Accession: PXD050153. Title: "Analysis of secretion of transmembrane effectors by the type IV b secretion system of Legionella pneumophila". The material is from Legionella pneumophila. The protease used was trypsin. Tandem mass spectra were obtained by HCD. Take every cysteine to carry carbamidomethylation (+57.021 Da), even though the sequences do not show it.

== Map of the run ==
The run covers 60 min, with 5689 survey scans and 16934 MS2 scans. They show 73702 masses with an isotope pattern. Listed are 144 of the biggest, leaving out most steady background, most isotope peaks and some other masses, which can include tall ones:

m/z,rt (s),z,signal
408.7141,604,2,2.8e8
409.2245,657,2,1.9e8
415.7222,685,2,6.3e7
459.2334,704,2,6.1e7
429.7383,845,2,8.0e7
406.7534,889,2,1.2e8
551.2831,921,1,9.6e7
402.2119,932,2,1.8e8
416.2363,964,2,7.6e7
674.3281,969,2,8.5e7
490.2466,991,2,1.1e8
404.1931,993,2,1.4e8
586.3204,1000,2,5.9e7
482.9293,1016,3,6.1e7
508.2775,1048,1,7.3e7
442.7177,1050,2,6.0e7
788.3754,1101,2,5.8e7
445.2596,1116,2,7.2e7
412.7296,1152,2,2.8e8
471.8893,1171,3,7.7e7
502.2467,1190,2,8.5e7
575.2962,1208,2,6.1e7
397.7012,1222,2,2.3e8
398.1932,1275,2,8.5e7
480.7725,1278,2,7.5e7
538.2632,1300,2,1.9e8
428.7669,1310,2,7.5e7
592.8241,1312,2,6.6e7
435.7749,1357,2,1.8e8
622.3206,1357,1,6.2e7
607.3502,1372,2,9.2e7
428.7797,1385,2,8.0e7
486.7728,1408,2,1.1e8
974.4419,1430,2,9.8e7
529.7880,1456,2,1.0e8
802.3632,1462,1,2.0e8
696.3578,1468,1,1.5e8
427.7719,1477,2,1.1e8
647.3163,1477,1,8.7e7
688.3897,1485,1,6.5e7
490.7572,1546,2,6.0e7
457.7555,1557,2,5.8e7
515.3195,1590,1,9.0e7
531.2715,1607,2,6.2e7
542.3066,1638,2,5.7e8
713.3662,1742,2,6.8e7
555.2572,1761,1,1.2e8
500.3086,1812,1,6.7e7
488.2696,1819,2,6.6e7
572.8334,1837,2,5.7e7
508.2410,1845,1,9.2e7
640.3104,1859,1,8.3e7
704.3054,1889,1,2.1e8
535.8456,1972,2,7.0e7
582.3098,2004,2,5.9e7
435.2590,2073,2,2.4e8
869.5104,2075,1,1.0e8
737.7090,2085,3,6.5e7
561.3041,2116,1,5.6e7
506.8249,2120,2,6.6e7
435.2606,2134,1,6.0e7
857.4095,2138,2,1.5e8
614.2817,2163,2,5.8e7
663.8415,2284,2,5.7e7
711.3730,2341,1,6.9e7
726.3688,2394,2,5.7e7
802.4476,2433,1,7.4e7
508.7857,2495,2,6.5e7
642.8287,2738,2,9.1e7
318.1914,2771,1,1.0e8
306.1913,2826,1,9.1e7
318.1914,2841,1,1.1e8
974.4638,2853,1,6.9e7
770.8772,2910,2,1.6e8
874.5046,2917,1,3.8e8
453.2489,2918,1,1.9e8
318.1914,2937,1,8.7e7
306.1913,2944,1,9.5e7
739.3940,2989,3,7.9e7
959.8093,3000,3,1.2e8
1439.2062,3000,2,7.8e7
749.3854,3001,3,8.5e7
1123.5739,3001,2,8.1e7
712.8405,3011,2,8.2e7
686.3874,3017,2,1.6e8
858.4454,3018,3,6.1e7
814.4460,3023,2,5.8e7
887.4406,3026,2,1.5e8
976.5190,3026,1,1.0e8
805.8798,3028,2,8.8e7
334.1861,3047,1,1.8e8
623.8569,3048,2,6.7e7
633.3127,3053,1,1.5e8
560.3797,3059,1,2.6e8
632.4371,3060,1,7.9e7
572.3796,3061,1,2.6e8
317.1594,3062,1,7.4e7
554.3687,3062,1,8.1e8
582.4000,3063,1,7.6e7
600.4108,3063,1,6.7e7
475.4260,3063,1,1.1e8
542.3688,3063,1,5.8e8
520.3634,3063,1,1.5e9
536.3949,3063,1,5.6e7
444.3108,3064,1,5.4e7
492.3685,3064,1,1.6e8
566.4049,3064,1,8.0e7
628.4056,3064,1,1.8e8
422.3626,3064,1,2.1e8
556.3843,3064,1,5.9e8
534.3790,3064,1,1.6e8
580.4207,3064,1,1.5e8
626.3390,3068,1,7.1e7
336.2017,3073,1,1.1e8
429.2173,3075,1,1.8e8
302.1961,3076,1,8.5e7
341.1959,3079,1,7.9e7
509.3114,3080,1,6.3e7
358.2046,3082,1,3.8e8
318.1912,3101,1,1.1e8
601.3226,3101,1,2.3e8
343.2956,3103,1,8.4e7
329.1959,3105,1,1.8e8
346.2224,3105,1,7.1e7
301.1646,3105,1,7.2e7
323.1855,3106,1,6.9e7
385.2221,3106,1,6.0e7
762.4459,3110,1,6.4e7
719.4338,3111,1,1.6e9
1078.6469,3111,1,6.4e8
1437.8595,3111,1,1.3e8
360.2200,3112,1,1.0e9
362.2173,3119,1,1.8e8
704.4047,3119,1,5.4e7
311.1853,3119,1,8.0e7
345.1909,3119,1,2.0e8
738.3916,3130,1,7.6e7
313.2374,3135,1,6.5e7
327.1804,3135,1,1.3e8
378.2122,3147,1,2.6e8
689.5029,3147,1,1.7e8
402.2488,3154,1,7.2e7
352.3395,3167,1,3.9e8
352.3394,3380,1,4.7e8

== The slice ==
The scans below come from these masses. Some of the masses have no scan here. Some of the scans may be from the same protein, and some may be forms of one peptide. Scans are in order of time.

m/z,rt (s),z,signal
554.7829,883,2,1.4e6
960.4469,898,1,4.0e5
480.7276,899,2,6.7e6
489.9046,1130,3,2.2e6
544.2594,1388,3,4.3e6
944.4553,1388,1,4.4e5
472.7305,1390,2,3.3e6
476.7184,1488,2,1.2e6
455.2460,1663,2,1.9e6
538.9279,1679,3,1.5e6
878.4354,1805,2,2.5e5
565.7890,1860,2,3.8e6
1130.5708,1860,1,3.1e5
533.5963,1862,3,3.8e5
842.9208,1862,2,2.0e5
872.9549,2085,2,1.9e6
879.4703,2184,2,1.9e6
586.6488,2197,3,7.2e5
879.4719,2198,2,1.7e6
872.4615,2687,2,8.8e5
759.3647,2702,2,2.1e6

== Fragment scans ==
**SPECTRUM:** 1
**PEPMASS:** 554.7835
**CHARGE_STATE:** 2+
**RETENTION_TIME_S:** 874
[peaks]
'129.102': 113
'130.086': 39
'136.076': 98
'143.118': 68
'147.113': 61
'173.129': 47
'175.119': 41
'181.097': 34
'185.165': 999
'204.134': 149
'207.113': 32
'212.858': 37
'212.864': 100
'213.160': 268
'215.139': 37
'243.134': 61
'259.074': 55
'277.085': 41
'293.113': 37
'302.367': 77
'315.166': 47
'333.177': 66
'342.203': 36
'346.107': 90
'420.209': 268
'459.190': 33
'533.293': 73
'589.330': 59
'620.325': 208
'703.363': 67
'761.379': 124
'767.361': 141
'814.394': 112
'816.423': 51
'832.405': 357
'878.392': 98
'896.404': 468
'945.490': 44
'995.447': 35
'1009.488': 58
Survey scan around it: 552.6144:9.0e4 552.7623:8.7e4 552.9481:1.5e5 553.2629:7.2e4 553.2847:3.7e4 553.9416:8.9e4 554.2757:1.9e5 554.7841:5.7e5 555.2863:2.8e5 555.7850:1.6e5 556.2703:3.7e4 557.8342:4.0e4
Peak assignments: 147.11: y1 +K, 204.13: y2 +G, 333.18: y3 +E, 420.21: y4 +S, 533.29: y5 +L, 620.33: y6 +S, 767.36: y7 +M[Oxidation], 896.40: y8 +E, 1009.49: y9 +I, 213.16: b2 +VI, 342.20: b3 +E, 129.10: y1-18, 130.09: y1-17, 315.17: y3-18, 703.36: y7-64, 832.41: y8-64, 878.39: y8-18, 945.49: y9-64, 185.17: a2, 215.14: internal IE-28, 243.13: internal IE, 259.07: internal EM[Oxidation]-18, 277.09: internal EM[Oxidation]
What it could be:
#1 VIEM[Oxidation]SLSEGK (confidence 99%)
From: DUF945 domain-containing protein (JBJ86_08235, A0AAN5T1A0)

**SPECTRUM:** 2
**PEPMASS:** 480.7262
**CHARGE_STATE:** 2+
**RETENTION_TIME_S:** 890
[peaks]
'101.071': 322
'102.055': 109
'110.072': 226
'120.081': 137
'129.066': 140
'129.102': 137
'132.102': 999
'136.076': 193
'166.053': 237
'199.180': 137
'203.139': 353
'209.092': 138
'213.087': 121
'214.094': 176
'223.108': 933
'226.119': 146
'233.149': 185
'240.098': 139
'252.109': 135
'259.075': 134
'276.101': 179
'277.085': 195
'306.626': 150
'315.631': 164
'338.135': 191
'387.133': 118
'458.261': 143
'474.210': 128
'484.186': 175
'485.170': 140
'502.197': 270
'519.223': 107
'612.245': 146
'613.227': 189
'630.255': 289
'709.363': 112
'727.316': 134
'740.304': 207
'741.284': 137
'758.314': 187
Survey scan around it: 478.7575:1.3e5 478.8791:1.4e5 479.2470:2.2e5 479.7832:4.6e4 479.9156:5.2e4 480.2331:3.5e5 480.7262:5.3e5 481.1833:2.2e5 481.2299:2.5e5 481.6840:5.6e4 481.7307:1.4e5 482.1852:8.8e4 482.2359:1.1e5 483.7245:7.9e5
Peak assignments: 132.10: y1 +L, 203.14: y2 +A, 226.12: b2 +QP, 502.20: b4 +EM[Oxidation], 630.26: b5 +Q, 758.31: b6 +Q, 209.09: b2-17, 338.14: b3-17, 484.19: b4-18, 485.17: b4-17, 612.25: b5-18, 613.23: b5-17, 740.30: b6-18, 741.28: b6-17, 101.07: a1, 259.08: internal EM[Oxidation]-18, 276.10: internal M[Oxidation]Q, 277.09: internal EM[Oxidation], 102.06: Imm-E
What it could be:
#1 QPEM[Oxidation]QQAL (confidence 99%)
From: DUF945 domain-containing protein (JBJ86_08235, A0AAN5T1A0)

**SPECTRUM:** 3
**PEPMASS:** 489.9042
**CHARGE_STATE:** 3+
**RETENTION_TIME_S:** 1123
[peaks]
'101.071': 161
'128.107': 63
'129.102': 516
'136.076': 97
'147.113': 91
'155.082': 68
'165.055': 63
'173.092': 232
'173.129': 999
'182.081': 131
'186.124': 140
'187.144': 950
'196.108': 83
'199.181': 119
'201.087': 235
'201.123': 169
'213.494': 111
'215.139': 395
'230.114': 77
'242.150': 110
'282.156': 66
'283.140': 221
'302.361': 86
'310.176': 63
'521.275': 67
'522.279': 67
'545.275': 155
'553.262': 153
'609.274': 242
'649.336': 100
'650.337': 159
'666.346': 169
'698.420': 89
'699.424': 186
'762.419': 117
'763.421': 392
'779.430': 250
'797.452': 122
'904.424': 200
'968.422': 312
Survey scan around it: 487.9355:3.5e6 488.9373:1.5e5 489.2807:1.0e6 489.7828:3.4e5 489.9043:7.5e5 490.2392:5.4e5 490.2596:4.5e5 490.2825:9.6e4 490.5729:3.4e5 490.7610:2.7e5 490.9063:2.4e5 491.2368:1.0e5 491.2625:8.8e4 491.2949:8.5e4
Peak assignments: 147.11: y1 +K, 609.27: y5, 968.42: y8 +PFD, 201.12: b2 +TV, 129.10: y1-18, 545.28: y5-64, 904.42: y8-64, 173.13: a2
What it could be:
#1 TVNGKPFDPSMM[Oxidation]K (confidence 40%)
#2 TVNGKPFDPSM[Oxidation]MK (confidence 30%)
#3 something else (confidence 30%)
Too few site-determining ions to place the modification firmly.
From: DUF945 domain-containing protein (JBJ86_08235, A0AAN5T1A0), if the peptide is right

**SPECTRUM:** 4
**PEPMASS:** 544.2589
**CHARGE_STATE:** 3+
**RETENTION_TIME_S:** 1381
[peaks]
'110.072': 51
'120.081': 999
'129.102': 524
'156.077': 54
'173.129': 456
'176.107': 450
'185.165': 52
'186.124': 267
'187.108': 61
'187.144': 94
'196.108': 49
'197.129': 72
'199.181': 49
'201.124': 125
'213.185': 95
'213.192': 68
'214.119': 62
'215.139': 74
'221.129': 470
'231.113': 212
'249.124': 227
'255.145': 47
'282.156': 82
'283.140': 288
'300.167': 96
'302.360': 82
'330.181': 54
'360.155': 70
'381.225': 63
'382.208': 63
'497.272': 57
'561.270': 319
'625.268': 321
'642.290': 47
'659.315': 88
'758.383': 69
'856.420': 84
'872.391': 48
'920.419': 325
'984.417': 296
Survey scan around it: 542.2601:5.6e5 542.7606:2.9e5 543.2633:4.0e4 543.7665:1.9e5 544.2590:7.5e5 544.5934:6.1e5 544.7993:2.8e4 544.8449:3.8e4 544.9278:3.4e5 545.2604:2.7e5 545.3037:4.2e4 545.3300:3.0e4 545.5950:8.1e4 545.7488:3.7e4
Peak assignments: 625.27: y5, 984.42: y8 +PFD, 642.29: y11^2 +NGK, 249.12: b2 +FT, 129.10: y1-18, 561.27: y5-64, 920.42: y8-64, 231.11: b2-18, 330.18: b3-18, 221.13: a2, 300.17: internal NGK, 360.16: internal PFD, 120.08: Imm-F
What it could be:
#1 FTVNGKPFDPSM[Oxidation]M[Oxidation]K (confidence 90%)
From: DUF945 domain-containing protein (JBJ86_08235, A0AAN5T1A0)

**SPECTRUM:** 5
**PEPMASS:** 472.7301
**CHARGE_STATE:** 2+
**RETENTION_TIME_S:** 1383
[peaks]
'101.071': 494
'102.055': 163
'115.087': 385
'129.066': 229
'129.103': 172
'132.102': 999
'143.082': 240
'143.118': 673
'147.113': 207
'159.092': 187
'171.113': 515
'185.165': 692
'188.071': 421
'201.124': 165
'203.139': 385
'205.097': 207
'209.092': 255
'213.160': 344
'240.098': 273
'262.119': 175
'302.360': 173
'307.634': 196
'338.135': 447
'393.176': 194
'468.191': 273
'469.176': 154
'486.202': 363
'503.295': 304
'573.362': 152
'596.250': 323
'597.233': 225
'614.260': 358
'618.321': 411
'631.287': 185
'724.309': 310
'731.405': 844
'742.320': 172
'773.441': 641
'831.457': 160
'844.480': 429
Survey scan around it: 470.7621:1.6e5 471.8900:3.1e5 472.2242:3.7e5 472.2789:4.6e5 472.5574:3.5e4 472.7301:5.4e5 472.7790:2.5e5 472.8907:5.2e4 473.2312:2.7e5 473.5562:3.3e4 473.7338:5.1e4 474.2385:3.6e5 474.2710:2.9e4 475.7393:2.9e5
Relative to scan 2, this peptide measures about 15.99 Da lighter. Shared peaks include that scan's y1 and y2. Moved by the same mass: scan 2's b4 to 486.20, b5 to 614.26, b6 to 742.32.
Peak assignments: 132.10: y1 +L, 203.14: y2 +A, 486.20: b4, 614.26: b5 +Q, 742.32: b6 +Q, 209.09: b2-17, 338.14: b3-17, 468.19: b4-18, 469.18: b4-17, 596.25: b5-18, 597.23: b5-17, 724.31: b6-18, 101.07: a1, 102.06: Imm-E
What it could be:
#1 QPEMQQAL (confidence 99%)
From: DUF945 domain-containing protein (JBJ86_08235, A0AAN5T1A0)

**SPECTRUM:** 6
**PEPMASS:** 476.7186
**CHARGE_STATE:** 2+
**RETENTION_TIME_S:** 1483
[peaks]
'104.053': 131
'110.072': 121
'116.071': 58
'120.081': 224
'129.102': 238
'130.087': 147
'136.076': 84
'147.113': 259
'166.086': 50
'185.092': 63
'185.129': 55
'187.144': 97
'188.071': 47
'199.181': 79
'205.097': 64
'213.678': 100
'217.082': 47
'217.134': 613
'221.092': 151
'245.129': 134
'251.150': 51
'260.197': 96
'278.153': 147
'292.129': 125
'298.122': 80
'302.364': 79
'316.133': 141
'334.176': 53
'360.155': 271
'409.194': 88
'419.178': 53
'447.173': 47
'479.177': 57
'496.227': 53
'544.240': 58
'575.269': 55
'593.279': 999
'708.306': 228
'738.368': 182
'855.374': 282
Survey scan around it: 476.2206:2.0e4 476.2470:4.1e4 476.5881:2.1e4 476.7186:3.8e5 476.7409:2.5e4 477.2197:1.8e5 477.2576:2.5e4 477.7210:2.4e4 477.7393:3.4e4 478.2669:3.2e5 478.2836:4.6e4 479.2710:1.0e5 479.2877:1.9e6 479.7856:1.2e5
Peak assignments: 147.11: y1 +K, 278.15: y2 +M, 409.19: y3 +M, 496.23: y4 +S, 593.28: y5 +P, 708.31: y6 +D, 855.37: y7 +F, 245.13: b2 +PF, 360.16: b3 +D, 544.24: b5 +PS, 129.10: y1-18, 130.09: y1-17, 575.27: y5-18, 217.13: a2, 185.09: internal PS, 298.12: internal PSM-18, 316.13: internal PSM, 447.17: internal PSMM, 104.05: Imm-M, 120.08: Imm-F
What it could be:
#1 PFDPSMMK (confidence 99%)
From: DUF945 domain-containing protein (JBJ86_08235, A0AAN5T1A0)

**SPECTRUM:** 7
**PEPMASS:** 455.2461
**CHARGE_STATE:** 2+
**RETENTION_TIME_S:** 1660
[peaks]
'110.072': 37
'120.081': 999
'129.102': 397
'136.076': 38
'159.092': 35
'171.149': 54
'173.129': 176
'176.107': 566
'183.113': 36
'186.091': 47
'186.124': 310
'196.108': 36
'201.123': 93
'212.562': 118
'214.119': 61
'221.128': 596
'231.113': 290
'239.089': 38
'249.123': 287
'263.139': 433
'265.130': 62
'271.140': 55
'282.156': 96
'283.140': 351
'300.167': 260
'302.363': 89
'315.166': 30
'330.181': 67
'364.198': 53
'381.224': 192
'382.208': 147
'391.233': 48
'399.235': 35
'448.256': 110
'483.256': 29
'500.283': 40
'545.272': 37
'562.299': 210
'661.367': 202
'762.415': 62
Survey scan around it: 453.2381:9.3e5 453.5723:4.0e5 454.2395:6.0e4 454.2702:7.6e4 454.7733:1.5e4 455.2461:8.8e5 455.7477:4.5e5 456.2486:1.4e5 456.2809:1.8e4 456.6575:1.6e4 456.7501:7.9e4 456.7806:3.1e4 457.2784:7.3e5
Peak assignments: 263.14: y2 +PF, 391.23: y3 +K, 448.26: y4 +G, 562.30: y5 +N, 661.37: y6 +V, 762.42: y7 +T, 249.12: b2 +FT, 545.27: y5-17, 231.11: b2-18, 330.18: b3-18, 221.13: a2, 173.13: internal TV-28, 183.11: internal TV-18, 186.12: internal GK, 201.12: internal TV, 214.12: internal VN, 271.14: internal VNG, 300.17: internal NGK, 315.17: internal TVN, 399.24: internal VNGK, 120.08: Imm-F
What it could be:
#1 FTVNGKPF (confidence 99%)
From: DUF945 domain-containing protein (JBJ86_08235, A0AAN5T1A0)

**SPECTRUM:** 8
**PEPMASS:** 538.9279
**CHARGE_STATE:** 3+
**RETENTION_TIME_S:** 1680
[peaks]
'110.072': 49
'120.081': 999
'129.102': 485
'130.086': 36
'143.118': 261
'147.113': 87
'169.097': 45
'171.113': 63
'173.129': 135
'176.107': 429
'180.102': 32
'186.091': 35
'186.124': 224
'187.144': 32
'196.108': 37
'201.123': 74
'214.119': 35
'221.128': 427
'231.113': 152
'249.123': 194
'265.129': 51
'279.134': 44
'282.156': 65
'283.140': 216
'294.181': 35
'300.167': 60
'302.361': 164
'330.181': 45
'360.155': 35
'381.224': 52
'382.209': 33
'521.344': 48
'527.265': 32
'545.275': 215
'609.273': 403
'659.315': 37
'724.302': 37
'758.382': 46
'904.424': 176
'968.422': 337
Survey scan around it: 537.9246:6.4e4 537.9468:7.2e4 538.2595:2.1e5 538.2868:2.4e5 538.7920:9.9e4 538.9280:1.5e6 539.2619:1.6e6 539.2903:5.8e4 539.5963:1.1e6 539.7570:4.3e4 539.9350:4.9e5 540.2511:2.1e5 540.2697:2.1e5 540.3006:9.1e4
Peak assignments: 147.11: y1 +K, 609.27: y5, 724.30: y6 +D, 968.42: y8 +PF, 249.12: b2 +FT, 129.10: y1-18, 130.09: y1-17, 545.28: y5-64, 904.42: y8-64, 231.11: b2-18, 330.18: b3-18, 221.13: a2, 173.13: internal TV-28, 186.12: internal GK, 201.12: internal TV, 214.12: internal VN, 300.17: internal NGK, 360.16: internal PFD, 120.08: Imm-F
What it could be:
#1 FTVNGKPFDPSMM[Oxidation]K (confidence 45%)
#2 FTVNGKPFDPSM[Oxidation]MK (confidence 45%)
Too few site-determining ions to place the modification firmly.
From: DUF945 domain-containing protein (JBJ86_08235, A0AAN5T1A0)

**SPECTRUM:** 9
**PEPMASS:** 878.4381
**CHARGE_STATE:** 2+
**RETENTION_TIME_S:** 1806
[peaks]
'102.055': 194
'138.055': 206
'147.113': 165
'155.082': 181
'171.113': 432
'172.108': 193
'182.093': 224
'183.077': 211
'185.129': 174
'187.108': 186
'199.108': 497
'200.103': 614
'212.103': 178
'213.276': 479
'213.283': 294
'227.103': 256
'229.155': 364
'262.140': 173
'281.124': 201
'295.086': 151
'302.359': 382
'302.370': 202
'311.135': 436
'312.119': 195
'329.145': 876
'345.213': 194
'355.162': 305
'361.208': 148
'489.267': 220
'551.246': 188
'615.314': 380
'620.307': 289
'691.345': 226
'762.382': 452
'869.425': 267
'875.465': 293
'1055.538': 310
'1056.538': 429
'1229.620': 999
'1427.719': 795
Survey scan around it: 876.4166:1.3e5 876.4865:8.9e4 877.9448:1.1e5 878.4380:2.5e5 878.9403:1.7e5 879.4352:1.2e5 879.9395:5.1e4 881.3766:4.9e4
Peak assignments: 147.11: y1 +K, 262.14: y2 +D, 361.21: y3 +V, 489.27: y4 +Q, 620.31: y5 +M, 691.35: y6 +A, 762.38: y7 +A, 875.47: y8 +I, 1229.62: y11 +PEQ, 615.31: y11^2, 1427.72: y13 +PT, 200.10: b2 +QA, 329.15: b3 +E, 182.09: b2-18, 183.08: b2-17, 311.14: b3-18, 312.12: b3-17, 172.11: a2, 869.43: precursor-18^2, 171.11: internal PT-28, 185.13: internal IA, 199.11: internal PT, 227.10: internal EP, 355.16: internal PEQ, 102.06: Imm-E
What it could be:
#1 QAEPTPEQIAAMQVDK (confidence 99%)
From: DUF945 domain-containing protein (JBJ86_08235, A0AAN5T1A0)

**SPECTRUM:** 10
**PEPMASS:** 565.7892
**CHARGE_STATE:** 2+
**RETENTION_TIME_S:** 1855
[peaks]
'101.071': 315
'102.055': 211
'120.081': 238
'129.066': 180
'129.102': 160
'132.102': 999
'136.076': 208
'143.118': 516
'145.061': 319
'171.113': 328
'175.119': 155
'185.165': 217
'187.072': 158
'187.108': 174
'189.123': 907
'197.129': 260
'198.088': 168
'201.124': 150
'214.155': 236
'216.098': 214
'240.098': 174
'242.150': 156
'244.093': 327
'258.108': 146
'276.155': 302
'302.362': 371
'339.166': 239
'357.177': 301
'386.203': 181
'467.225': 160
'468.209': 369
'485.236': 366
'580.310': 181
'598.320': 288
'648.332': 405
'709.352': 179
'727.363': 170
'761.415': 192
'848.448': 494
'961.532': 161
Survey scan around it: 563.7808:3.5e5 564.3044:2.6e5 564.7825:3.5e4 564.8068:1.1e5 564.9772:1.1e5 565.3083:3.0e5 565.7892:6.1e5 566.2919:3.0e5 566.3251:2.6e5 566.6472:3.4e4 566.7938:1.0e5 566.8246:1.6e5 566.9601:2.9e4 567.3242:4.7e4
Peak assignments: 132.10: y1 +L, 189.12: y2 +G, 276.16: y3 +S, 242.15: b2 +QI, 485.24: b4 +NE, 598.32: b5 +L, 727.36: b6 +E, 171.11: y2-18, 386.20: y4-18, 339.17: b3-17, 467.23: b4-18, 468.21: b4-17, 580.31: b5-18, 709.35: b6-18, 101.07: a1, 214.16: a2, 145.06: internal SG, 198.09: internal QS-18, 216.10: internal QS, 240.10: internal EQ-18, 244.09: internal NE, 258.11: internal EQ, 357.18: internal INE, 102.06: Imm-E
What it could be:
#1 QINELEQSGL (confidence 99%)
From: DUF945 domain-containing protein (JBJ86_08235, A0AAN5T1A0)

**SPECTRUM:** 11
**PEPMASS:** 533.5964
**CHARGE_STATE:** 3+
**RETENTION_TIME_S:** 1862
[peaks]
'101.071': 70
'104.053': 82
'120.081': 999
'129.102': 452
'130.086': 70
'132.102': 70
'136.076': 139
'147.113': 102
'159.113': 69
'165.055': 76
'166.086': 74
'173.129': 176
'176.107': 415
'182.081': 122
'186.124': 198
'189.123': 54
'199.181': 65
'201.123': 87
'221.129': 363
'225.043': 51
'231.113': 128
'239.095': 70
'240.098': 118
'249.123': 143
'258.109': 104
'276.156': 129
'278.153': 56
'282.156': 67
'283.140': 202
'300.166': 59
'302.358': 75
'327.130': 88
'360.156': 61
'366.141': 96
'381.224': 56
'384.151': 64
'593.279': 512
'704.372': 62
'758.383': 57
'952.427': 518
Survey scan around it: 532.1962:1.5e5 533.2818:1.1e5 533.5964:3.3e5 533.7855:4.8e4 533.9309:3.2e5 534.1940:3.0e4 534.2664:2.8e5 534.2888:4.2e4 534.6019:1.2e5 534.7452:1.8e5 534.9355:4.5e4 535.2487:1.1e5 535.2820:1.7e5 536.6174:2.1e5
Relative to scan 4, the neutral mass is about 31.99 Da lighter. Recurring here: that scan's b2. Moved by the same mass: scan 4's y5 to 593.28, y8 to 952.43.
Peak assignments: 147.11: y1 +K, 278.15: y2 +M, 593.28: y5 +PSM, 952.43: y8 +PFD, 249.12: b2 +FT, 129.10: y1-18, 130.09: y1-17, 231.11: b2-18, 221.13: a2, 173.13: internal TV-28, 186.12: internal GK, 201.12: internal TV, 300.17: internal NGK, 360.16: internal PFD, 104.05: Imm-M, 120.08: Imm-F
What it could be:
#1 FTVNGKPFDPSMMK (confidence 90%)
From: DUF945 domain-containing protein (JBJ86_08235, A0AAN5T1A0)

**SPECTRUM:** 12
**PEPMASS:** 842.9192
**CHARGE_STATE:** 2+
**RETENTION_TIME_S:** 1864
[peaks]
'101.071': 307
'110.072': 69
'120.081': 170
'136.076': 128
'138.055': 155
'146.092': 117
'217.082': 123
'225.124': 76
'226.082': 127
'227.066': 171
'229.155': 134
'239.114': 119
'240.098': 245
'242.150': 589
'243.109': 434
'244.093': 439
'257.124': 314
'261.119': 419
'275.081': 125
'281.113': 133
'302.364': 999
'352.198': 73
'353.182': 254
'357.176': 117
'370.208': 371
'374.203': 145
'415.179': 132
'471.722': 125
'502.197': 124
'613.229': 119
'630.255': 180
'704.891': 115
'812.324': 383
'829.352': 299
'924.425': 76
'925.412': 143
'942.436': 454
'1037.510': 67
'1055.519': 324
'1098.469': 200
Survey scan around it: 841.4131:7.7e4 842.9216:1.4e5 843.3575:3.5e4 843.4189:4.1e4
Peak assignments: 261.12: y2 +QN, 374.20: y3 +L, 502.20: b4, 630.26: b5 +Q, 829.35: b7 +QA, 942.44: b8 +L, 1055.52: b9 +I, 243.11: y2-18, 244.09: y2-17, 357.18: y3-17, 613.23: b5-17, 812.32: b7-17, 924.43: b8-18, 925.41: b8-17, 1037.51: b9-18, 101.07: a1, 370.21: internal IQQ
What it could be:
#1 QPEM[Oxidation]QQALIQQLQN (confidence 99%)
From: DUF945 domain-containing protein (JBJ86_08235, A0AAN5T1A0)

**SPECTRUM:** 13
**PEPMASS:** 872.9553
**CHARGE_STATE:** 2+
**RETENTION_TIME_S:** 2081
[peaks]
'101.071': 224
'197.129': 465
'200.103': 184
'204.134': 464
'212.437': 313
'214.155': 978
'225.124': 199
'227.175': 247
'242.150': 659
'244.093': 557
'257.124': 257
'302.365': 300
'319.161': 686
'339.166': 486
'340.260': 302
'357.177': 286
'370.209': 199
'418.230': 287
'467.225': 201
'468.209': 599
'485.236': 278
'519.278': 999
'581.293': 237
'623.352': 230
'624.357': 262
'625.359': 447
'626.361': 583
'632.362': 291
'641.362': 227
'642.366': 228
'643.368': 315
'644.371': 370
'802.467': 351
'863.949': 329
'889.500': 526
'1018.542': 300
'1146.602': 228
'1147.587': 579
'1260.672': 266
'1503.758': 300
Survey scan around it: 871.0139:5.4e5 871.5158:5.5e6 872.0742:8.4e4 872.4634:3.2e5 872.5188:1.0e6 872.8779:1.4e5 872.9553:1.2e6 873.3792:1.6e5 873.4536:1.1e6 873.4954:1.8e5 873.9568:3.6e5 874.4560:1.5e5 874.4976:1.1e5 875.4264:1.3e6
Peak assignments: 204.13: y2 +GK, 319.16: y3 +D, 418.23: y4 +V, 519.28: y5 +T, 632.36: y6 +I, 802.47: y8 +GL, 889.50: y9 +S, 1018.54: y10 +Q[Deamidated], 1147.59: y11 +E, 1260.67: y12 +L, 1503.76: y14 +NE, 242.15: b2 +QI, 485.24: b4 +NE, 225.12: b2-17, 339.17: b3-17, 467.23: b4-18, 468.21: b4-17, 581.29: b5-17, 101.07: a1, 214.16: a2, 863.95: precursor-18^2, 227.18: internal LI, 244.09: internal NE, 357.18: internal INE
What it could be:
#1 QINELEQ[Deamidated]SGLITVDGK (confidence 99%)
From: DUF945 domain-containing protein (JBJ86_08235, A0AAN5T1A0)

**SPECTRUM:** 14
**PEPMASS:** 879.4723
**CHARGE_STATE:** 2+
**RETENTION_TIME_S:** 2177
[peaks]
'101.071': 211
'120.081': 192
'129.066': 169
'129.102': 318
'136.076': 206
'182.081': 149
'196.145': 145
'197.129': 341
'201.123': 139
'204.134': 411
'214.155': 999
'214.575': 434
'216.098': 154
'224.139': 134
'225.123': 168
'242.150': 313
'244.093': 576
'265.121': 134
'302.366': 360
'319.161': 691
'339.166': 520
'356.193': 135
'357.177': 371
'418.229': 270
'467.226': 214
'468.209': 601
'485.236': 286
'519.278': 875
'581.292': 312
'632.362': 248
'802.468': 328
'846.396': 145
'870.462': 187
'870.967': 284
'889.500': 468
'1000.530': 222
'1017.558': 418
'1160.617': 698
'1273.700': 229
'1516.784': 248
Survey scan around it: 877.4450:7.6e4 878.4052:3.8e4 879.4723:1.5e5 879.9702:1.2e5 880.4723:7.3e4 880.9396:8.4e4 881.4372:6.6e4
Relative to scan 13, the neutral mass is about 13.03 Da heavier. Shared peaks include scan 13's b4, y2, y3, y4, y5, y6, y8 and y9. Shifted by that mass: that scan's y11 to 1160.62, y12 to 1273.70, y14 to 1516.78.
Peak assignments: 204.13: y2 +GK, 319.16: y3 +D, 418.23: y4 +V, 519.28: y5 +T, 632.36: y6 +I, 802.47: y8 +GL, 889.50: y9 +S, 1017.56: y10 +Q, 1160.62: y11 +E[Methyl], 1273.70: y12 +L, 1516.78: y14 +NE, 242.15: b2 +QI, 356.19: b3 +N, 485.24: b4 +E, 129.10: y1-18, 1000.53: y10-17, 224.14: b2-18, 225.12: b2-17, 339.17: b3-17, 467.23: b4-18, 468.21: b4-17, 581.29: b5-17, 101.07: a1, 214.16: a2, 870.46: precursor-18^2, 201.12: internal TV, 216.10: internal QS, 244.09: internal NE, 357.18: internal INE, 870.97: precursor-18^2 13C
What it could be:
#1 QINELE[Methyl]QSGLITVDGK (confidence 90%)
From: DUF945 domain-containing protein (JBJ86_08235, A0AAN5T1A0)

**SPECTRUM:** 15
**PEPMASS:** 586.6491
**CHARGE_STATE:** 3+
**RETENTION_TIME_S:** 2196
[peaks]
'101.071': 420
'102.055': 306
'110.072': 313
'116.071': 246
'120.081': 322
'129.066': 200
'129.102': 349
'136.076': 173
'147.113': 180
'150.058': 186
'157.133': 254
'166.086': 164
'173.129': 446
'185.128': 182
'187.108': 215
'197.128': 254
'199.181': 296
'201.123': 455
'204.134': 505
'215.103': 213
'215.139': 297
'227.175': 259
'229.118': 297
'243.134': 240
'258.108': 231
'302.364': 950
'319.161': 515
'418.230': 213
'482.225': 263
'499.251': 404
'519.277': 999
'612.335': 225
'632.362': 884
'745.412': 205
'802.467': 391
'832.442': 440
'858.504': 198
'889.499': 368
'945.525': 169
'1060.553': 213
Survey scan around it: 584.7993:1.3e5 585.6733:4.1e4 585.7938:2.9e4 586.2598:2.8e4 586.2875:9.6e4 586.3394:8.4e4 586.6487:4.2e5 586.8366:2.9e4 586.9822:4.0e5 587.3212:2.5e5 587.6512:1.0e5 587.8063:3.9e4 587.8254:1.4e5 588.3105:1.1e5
The same neutral mass as scan 14, in a different charge state and at about the same time. A modification may sit on another residue here, which would move the fragments between the two sites. The peaks in common include scan 14's y2, y3, y4, y5, y6, y8 and y9.
Peak assignments: 147.11: y1 +K, 204.13: y2 +G, 319.16: y3 +D, 418.23: y4 +V, 519.28: y5 +T, 632.36: y6 +I, 802.47: y8 +GL, 889.50: y9 +S, 499.25: b4, 612.34: b5 +L, 129.10: y1-18, 187.11: y2-17, 482.23: b4-17, 101.07: a1, 173.13: internal TV-28, 197.13: internal IT-18, 199.18: internal LI-28, 201.12: internal TV, 215.10: internal VD, 215.14: internal IT, 227.18: internal LI, 243.13: internal LE, 258.11: internal NE[Methyl], 102.06: Imm-E
What it could be:
#1 QINE[Methyl]LEQSGLITVDGK (confidence 85%)
#2 something else (confidence 15%)
From: DUF945 domain-containing protein (JBJ86_08235, A0AAN5T1A0)

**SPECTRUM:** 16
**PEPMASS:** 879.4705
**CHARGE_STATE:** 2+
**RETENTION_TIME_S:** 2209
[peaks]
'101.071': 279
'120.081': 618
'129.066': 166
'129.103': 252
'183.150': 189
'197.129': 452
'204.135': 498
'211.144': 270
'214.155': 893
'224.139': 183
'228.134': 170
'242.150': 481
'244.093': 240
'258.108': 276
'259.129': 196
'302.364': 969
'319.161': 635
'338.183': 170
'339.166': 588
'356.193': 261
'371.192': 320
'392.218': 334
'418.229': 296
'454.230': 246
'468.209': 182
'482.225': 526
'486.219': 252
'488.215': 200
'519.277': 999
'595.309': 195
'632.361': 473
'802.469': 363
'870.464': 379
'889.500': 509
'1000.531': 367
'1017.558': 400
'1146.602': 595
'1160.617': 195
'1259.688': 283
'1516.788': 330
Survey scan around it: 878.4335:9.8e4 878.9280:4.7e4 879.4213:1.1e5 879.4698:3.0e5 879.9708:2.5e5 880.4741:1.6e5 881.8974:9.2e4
The same neutral mass as scan 15, in a different charge state and at about the same time. Recurring here: scan 15's y2, y3, y4, y5, y6, y8 and y9.
Peak assignments: 204.14: y2 +GK, 319.16: y3 +D, 418.23: y4 +V, 519.28: y5 +T, 632.36: y6 +I, 802.47: y8 +GL, 889.50: y9 +S, 1017.56: y10 +Q, 1146.60: y11 +E, 1259.69: y12 +L, 1516.79: y14 +NE[Methyl], 242.15: b2 +QI, 356.19: b3 +N, 129.10: y1-18, 1000.53: y10-17, 224.14: b2-18, 338.18: b3-18, 339.17: b3-17, 482.23: b4-17, 595.31: b5-17, 101.07: a1, 214.16: a2, 870.46: precursor-18^2, 228.13: internal IN, 258.11: internal NE[Methyl], 371.19: internal INE[Methyl]
What it could be:
#1 QINE[Methyl]LEQSGLITVDGK (confidence 90%)
From: DUF945 domain-containing protein (JBJ86_08235, A0AAN5T1A0)

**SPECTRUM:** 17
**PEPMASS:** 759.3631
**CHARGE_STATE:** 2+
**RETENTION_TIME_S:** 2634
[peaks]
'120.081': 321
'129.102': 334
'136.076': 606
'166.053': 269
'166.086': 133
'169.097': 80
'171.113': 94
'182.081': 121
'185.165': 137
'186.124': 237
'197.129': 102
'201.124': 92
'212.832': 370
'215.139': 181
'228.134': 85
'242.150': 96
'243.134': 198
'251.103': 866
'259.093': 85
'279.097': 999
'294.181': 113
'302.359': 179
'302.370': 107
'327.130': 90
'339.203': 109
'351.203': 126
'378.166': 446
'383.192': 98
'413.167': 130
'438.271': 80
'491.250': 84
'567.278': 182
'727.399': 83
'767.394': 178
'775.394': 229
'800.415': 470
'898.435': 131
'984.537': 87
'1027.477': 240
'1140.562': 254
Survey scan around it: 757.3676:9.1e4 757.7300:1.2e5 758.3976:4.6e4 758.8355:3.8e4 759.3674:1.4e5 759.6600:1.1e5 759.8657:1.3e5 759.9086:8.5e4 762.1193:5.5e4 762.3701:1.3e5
Peak assignments: 166.09: y1 +F, 294.18: y2 +K, 351.20: y3 +G, 567.28: y5 +SE, 767.39: y7 +SL, 898.44: y8 +M, 1027.48: y9 +E, 1140.56: y10 +I, 279.10: b2 +DY, 378.17: b3 +V, 491.25: b4 +I, 251.10: a2, 186.12: internal GK, 201.12: internal SL, 215.14: internal IE-28, 243.13: internal IE, 120.08: Imm-F, 136.08: Imm-Y
What it could be:
#1 DYVIEMSLSEGKF (confidence 99%)
From: DUF945 domain-containing protein (JBJ86_08235, A0AAN5T1A0)

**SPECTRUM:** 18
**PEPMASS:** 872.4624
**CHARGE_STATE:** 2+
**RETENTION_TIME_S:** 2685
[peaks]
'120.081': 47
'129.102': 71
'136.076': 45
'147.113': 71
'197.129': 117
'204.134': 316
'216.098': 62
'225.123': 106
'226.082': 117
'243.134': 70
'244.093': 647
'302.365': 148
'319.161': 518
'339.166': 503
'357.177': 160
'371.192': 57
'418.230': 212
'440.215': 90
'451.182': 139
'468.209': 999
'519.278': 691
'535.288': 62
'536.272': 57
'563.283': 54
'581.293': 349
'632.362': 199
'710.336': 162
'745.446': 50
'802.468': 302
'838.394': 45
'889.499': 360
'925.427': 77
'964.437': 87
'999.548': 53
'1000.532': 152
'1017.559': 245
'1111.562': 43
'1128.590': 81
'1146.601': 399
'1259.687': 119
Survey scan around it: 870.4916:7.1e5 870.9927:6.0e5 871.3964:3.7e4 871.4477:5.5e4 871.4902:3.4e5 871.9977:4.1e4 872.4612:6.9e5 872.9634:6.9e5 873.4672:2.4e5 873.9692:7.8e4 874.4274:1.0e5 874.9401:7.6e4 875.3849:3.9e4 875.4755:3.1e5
Against scan 13, this peptide measures about 0.99 Da lighter. The peaks in common include that scan's y2, y3, y4, y5, y6, y8 and y9. Moved by the same mass: that scan's y10 to 1017.56, y11 to 1146.60, y12 to 1259.69.
Peak assignments: 147.11: y1 +K, 204.13: y2 +G, 319.16: y3 +D, 418.23: y4 +V, 519.28: y5 +T, 632.36: y6 +I, 745.45: y7 +L, 802.47: y8 +G, 889.50: y9 +S, 1017.56: y10 +Q, 1146.60: y11 +E, 1259.69: y12 +L, 129.10: y1-18, 999.55: y10-18, 1000.53: y10-17, 1128.59: y11-18, 225.12: b2-17, 339.17: b3-17, 468.21: b4-17, 581.29: b5-17, 710.34: b6-17, 838.39: b7-17, 925.43: b8-17, 216.10: internal QS, 226.08: internal NE-18, 243.13: internal EL, 244.09: internal NE, 357.18: internal INE, 371.19: internal LEQ
What it could be:
#1 QINELEQSGLITVDGK (confidence 99%)
From: DUF945 domain-containing protein (JBJ86_08235, A0AAN5T1A0)

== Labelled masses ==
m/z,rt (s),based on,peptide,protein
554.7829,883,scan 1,VIEM[Oxidation]SLSEGK,DUF945 domain-containing protein (A0AAN5T1A0)
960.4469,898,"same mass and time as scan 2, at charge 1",QPEM[Oxidation]QQAL,DUF945 domain-containing protein (A0AAN5T1A0)
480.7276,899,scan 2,QPEM[Oxidation]QQAL,DUF945 domain-containing protein (A0AAN5T1A0)
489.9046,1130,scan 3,TVNGKPFDPSMM[Oxidation]K (only a guess),"DUF945 domain-containing protein (A0AAN5T1A0), if the peptide is right"
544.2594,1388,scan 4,FTVNGKPFDPSM[Oxidation]M[Oxidation]K,DUF945 domain-containing protein (A0AAN5T1A0)
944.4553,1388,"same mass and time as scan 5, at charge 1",QPEMQQAL,DUF945 domain-containing protein (A0AAN5T1A0)
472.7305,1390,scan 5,QPEMQQAL,DUF945 domain-containing protein (A0AAN5T1A0)
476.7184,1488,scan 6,PFDPSMMK,DUF945 domain-containing protein (A0AAN5T1A0)
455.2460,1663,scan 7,FTVNGKPF,DUF945 domain-containing protein (A0AAN5T1A0)
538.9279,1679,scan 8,FTVNGKPFDPSMM[Oxidation]K (site uncertain),DUF945 domain-containing protein (A0AAN5T1A0)
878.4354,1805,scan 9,QAEPTPEQIAAMQVDK,DUF945 domain-containing protein (A0AAN5T1A0)
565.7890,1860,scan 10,QINELEQSGL,DUF945 domain-containing protein (A0AAN5T1A0)
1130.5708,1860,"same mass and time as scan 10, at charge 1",QINELEQSGL,DUF945 domain-containing protein (A0AAN5T1A0)
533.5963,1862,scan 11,FTVNGKPFDPSMMK,DUF945 domain-containing protein (A0AAN5T1A0)
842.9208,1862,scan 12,QPEM[Oxidation]QQALIQQLQN,DUF945 domain-containing protein (A0AAN5T1A0)
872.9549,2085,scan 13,QINELEQ[Deamidated]SGLITVDGK,DUF945 domain-containing protein (A0AAN5T1A0)
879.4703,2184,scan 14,QINELE[Methyl]QSGLITVDGK,DUF945 domain-containing protein (A0AAN5T1A0)
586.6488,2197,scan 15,QINE[Methyl]LEQSGLITVDGK,DUF945 domain-containing protein (A0AAN5T1A0)
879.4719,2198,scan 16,QINE[Methyl]LEQSGLITVDGK,DUF945 domain-containing protein (A0AAN5T1A0)
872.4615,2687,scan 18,QINELEQSGLITVDGK,DUF945 domain-containing protein (A0AAN5T1A0)
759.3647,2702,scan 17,DYVIEMSLSEGKF,DUF945 domain-containing protein (A0AAN5T1A0)

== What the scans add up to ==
- Scans 1, 2, 4, 5, 6, 7, 8, 9, 10, 11, 12, 13, 14, 15, 16, 17 and 18: 10 peptides of DUF945 domain-containing protein (JBJ86_08235, A0AAN5T1A0). These scans cover residues 415-428 and 435-492 of its 494 residues. Scan 3 may belong here too.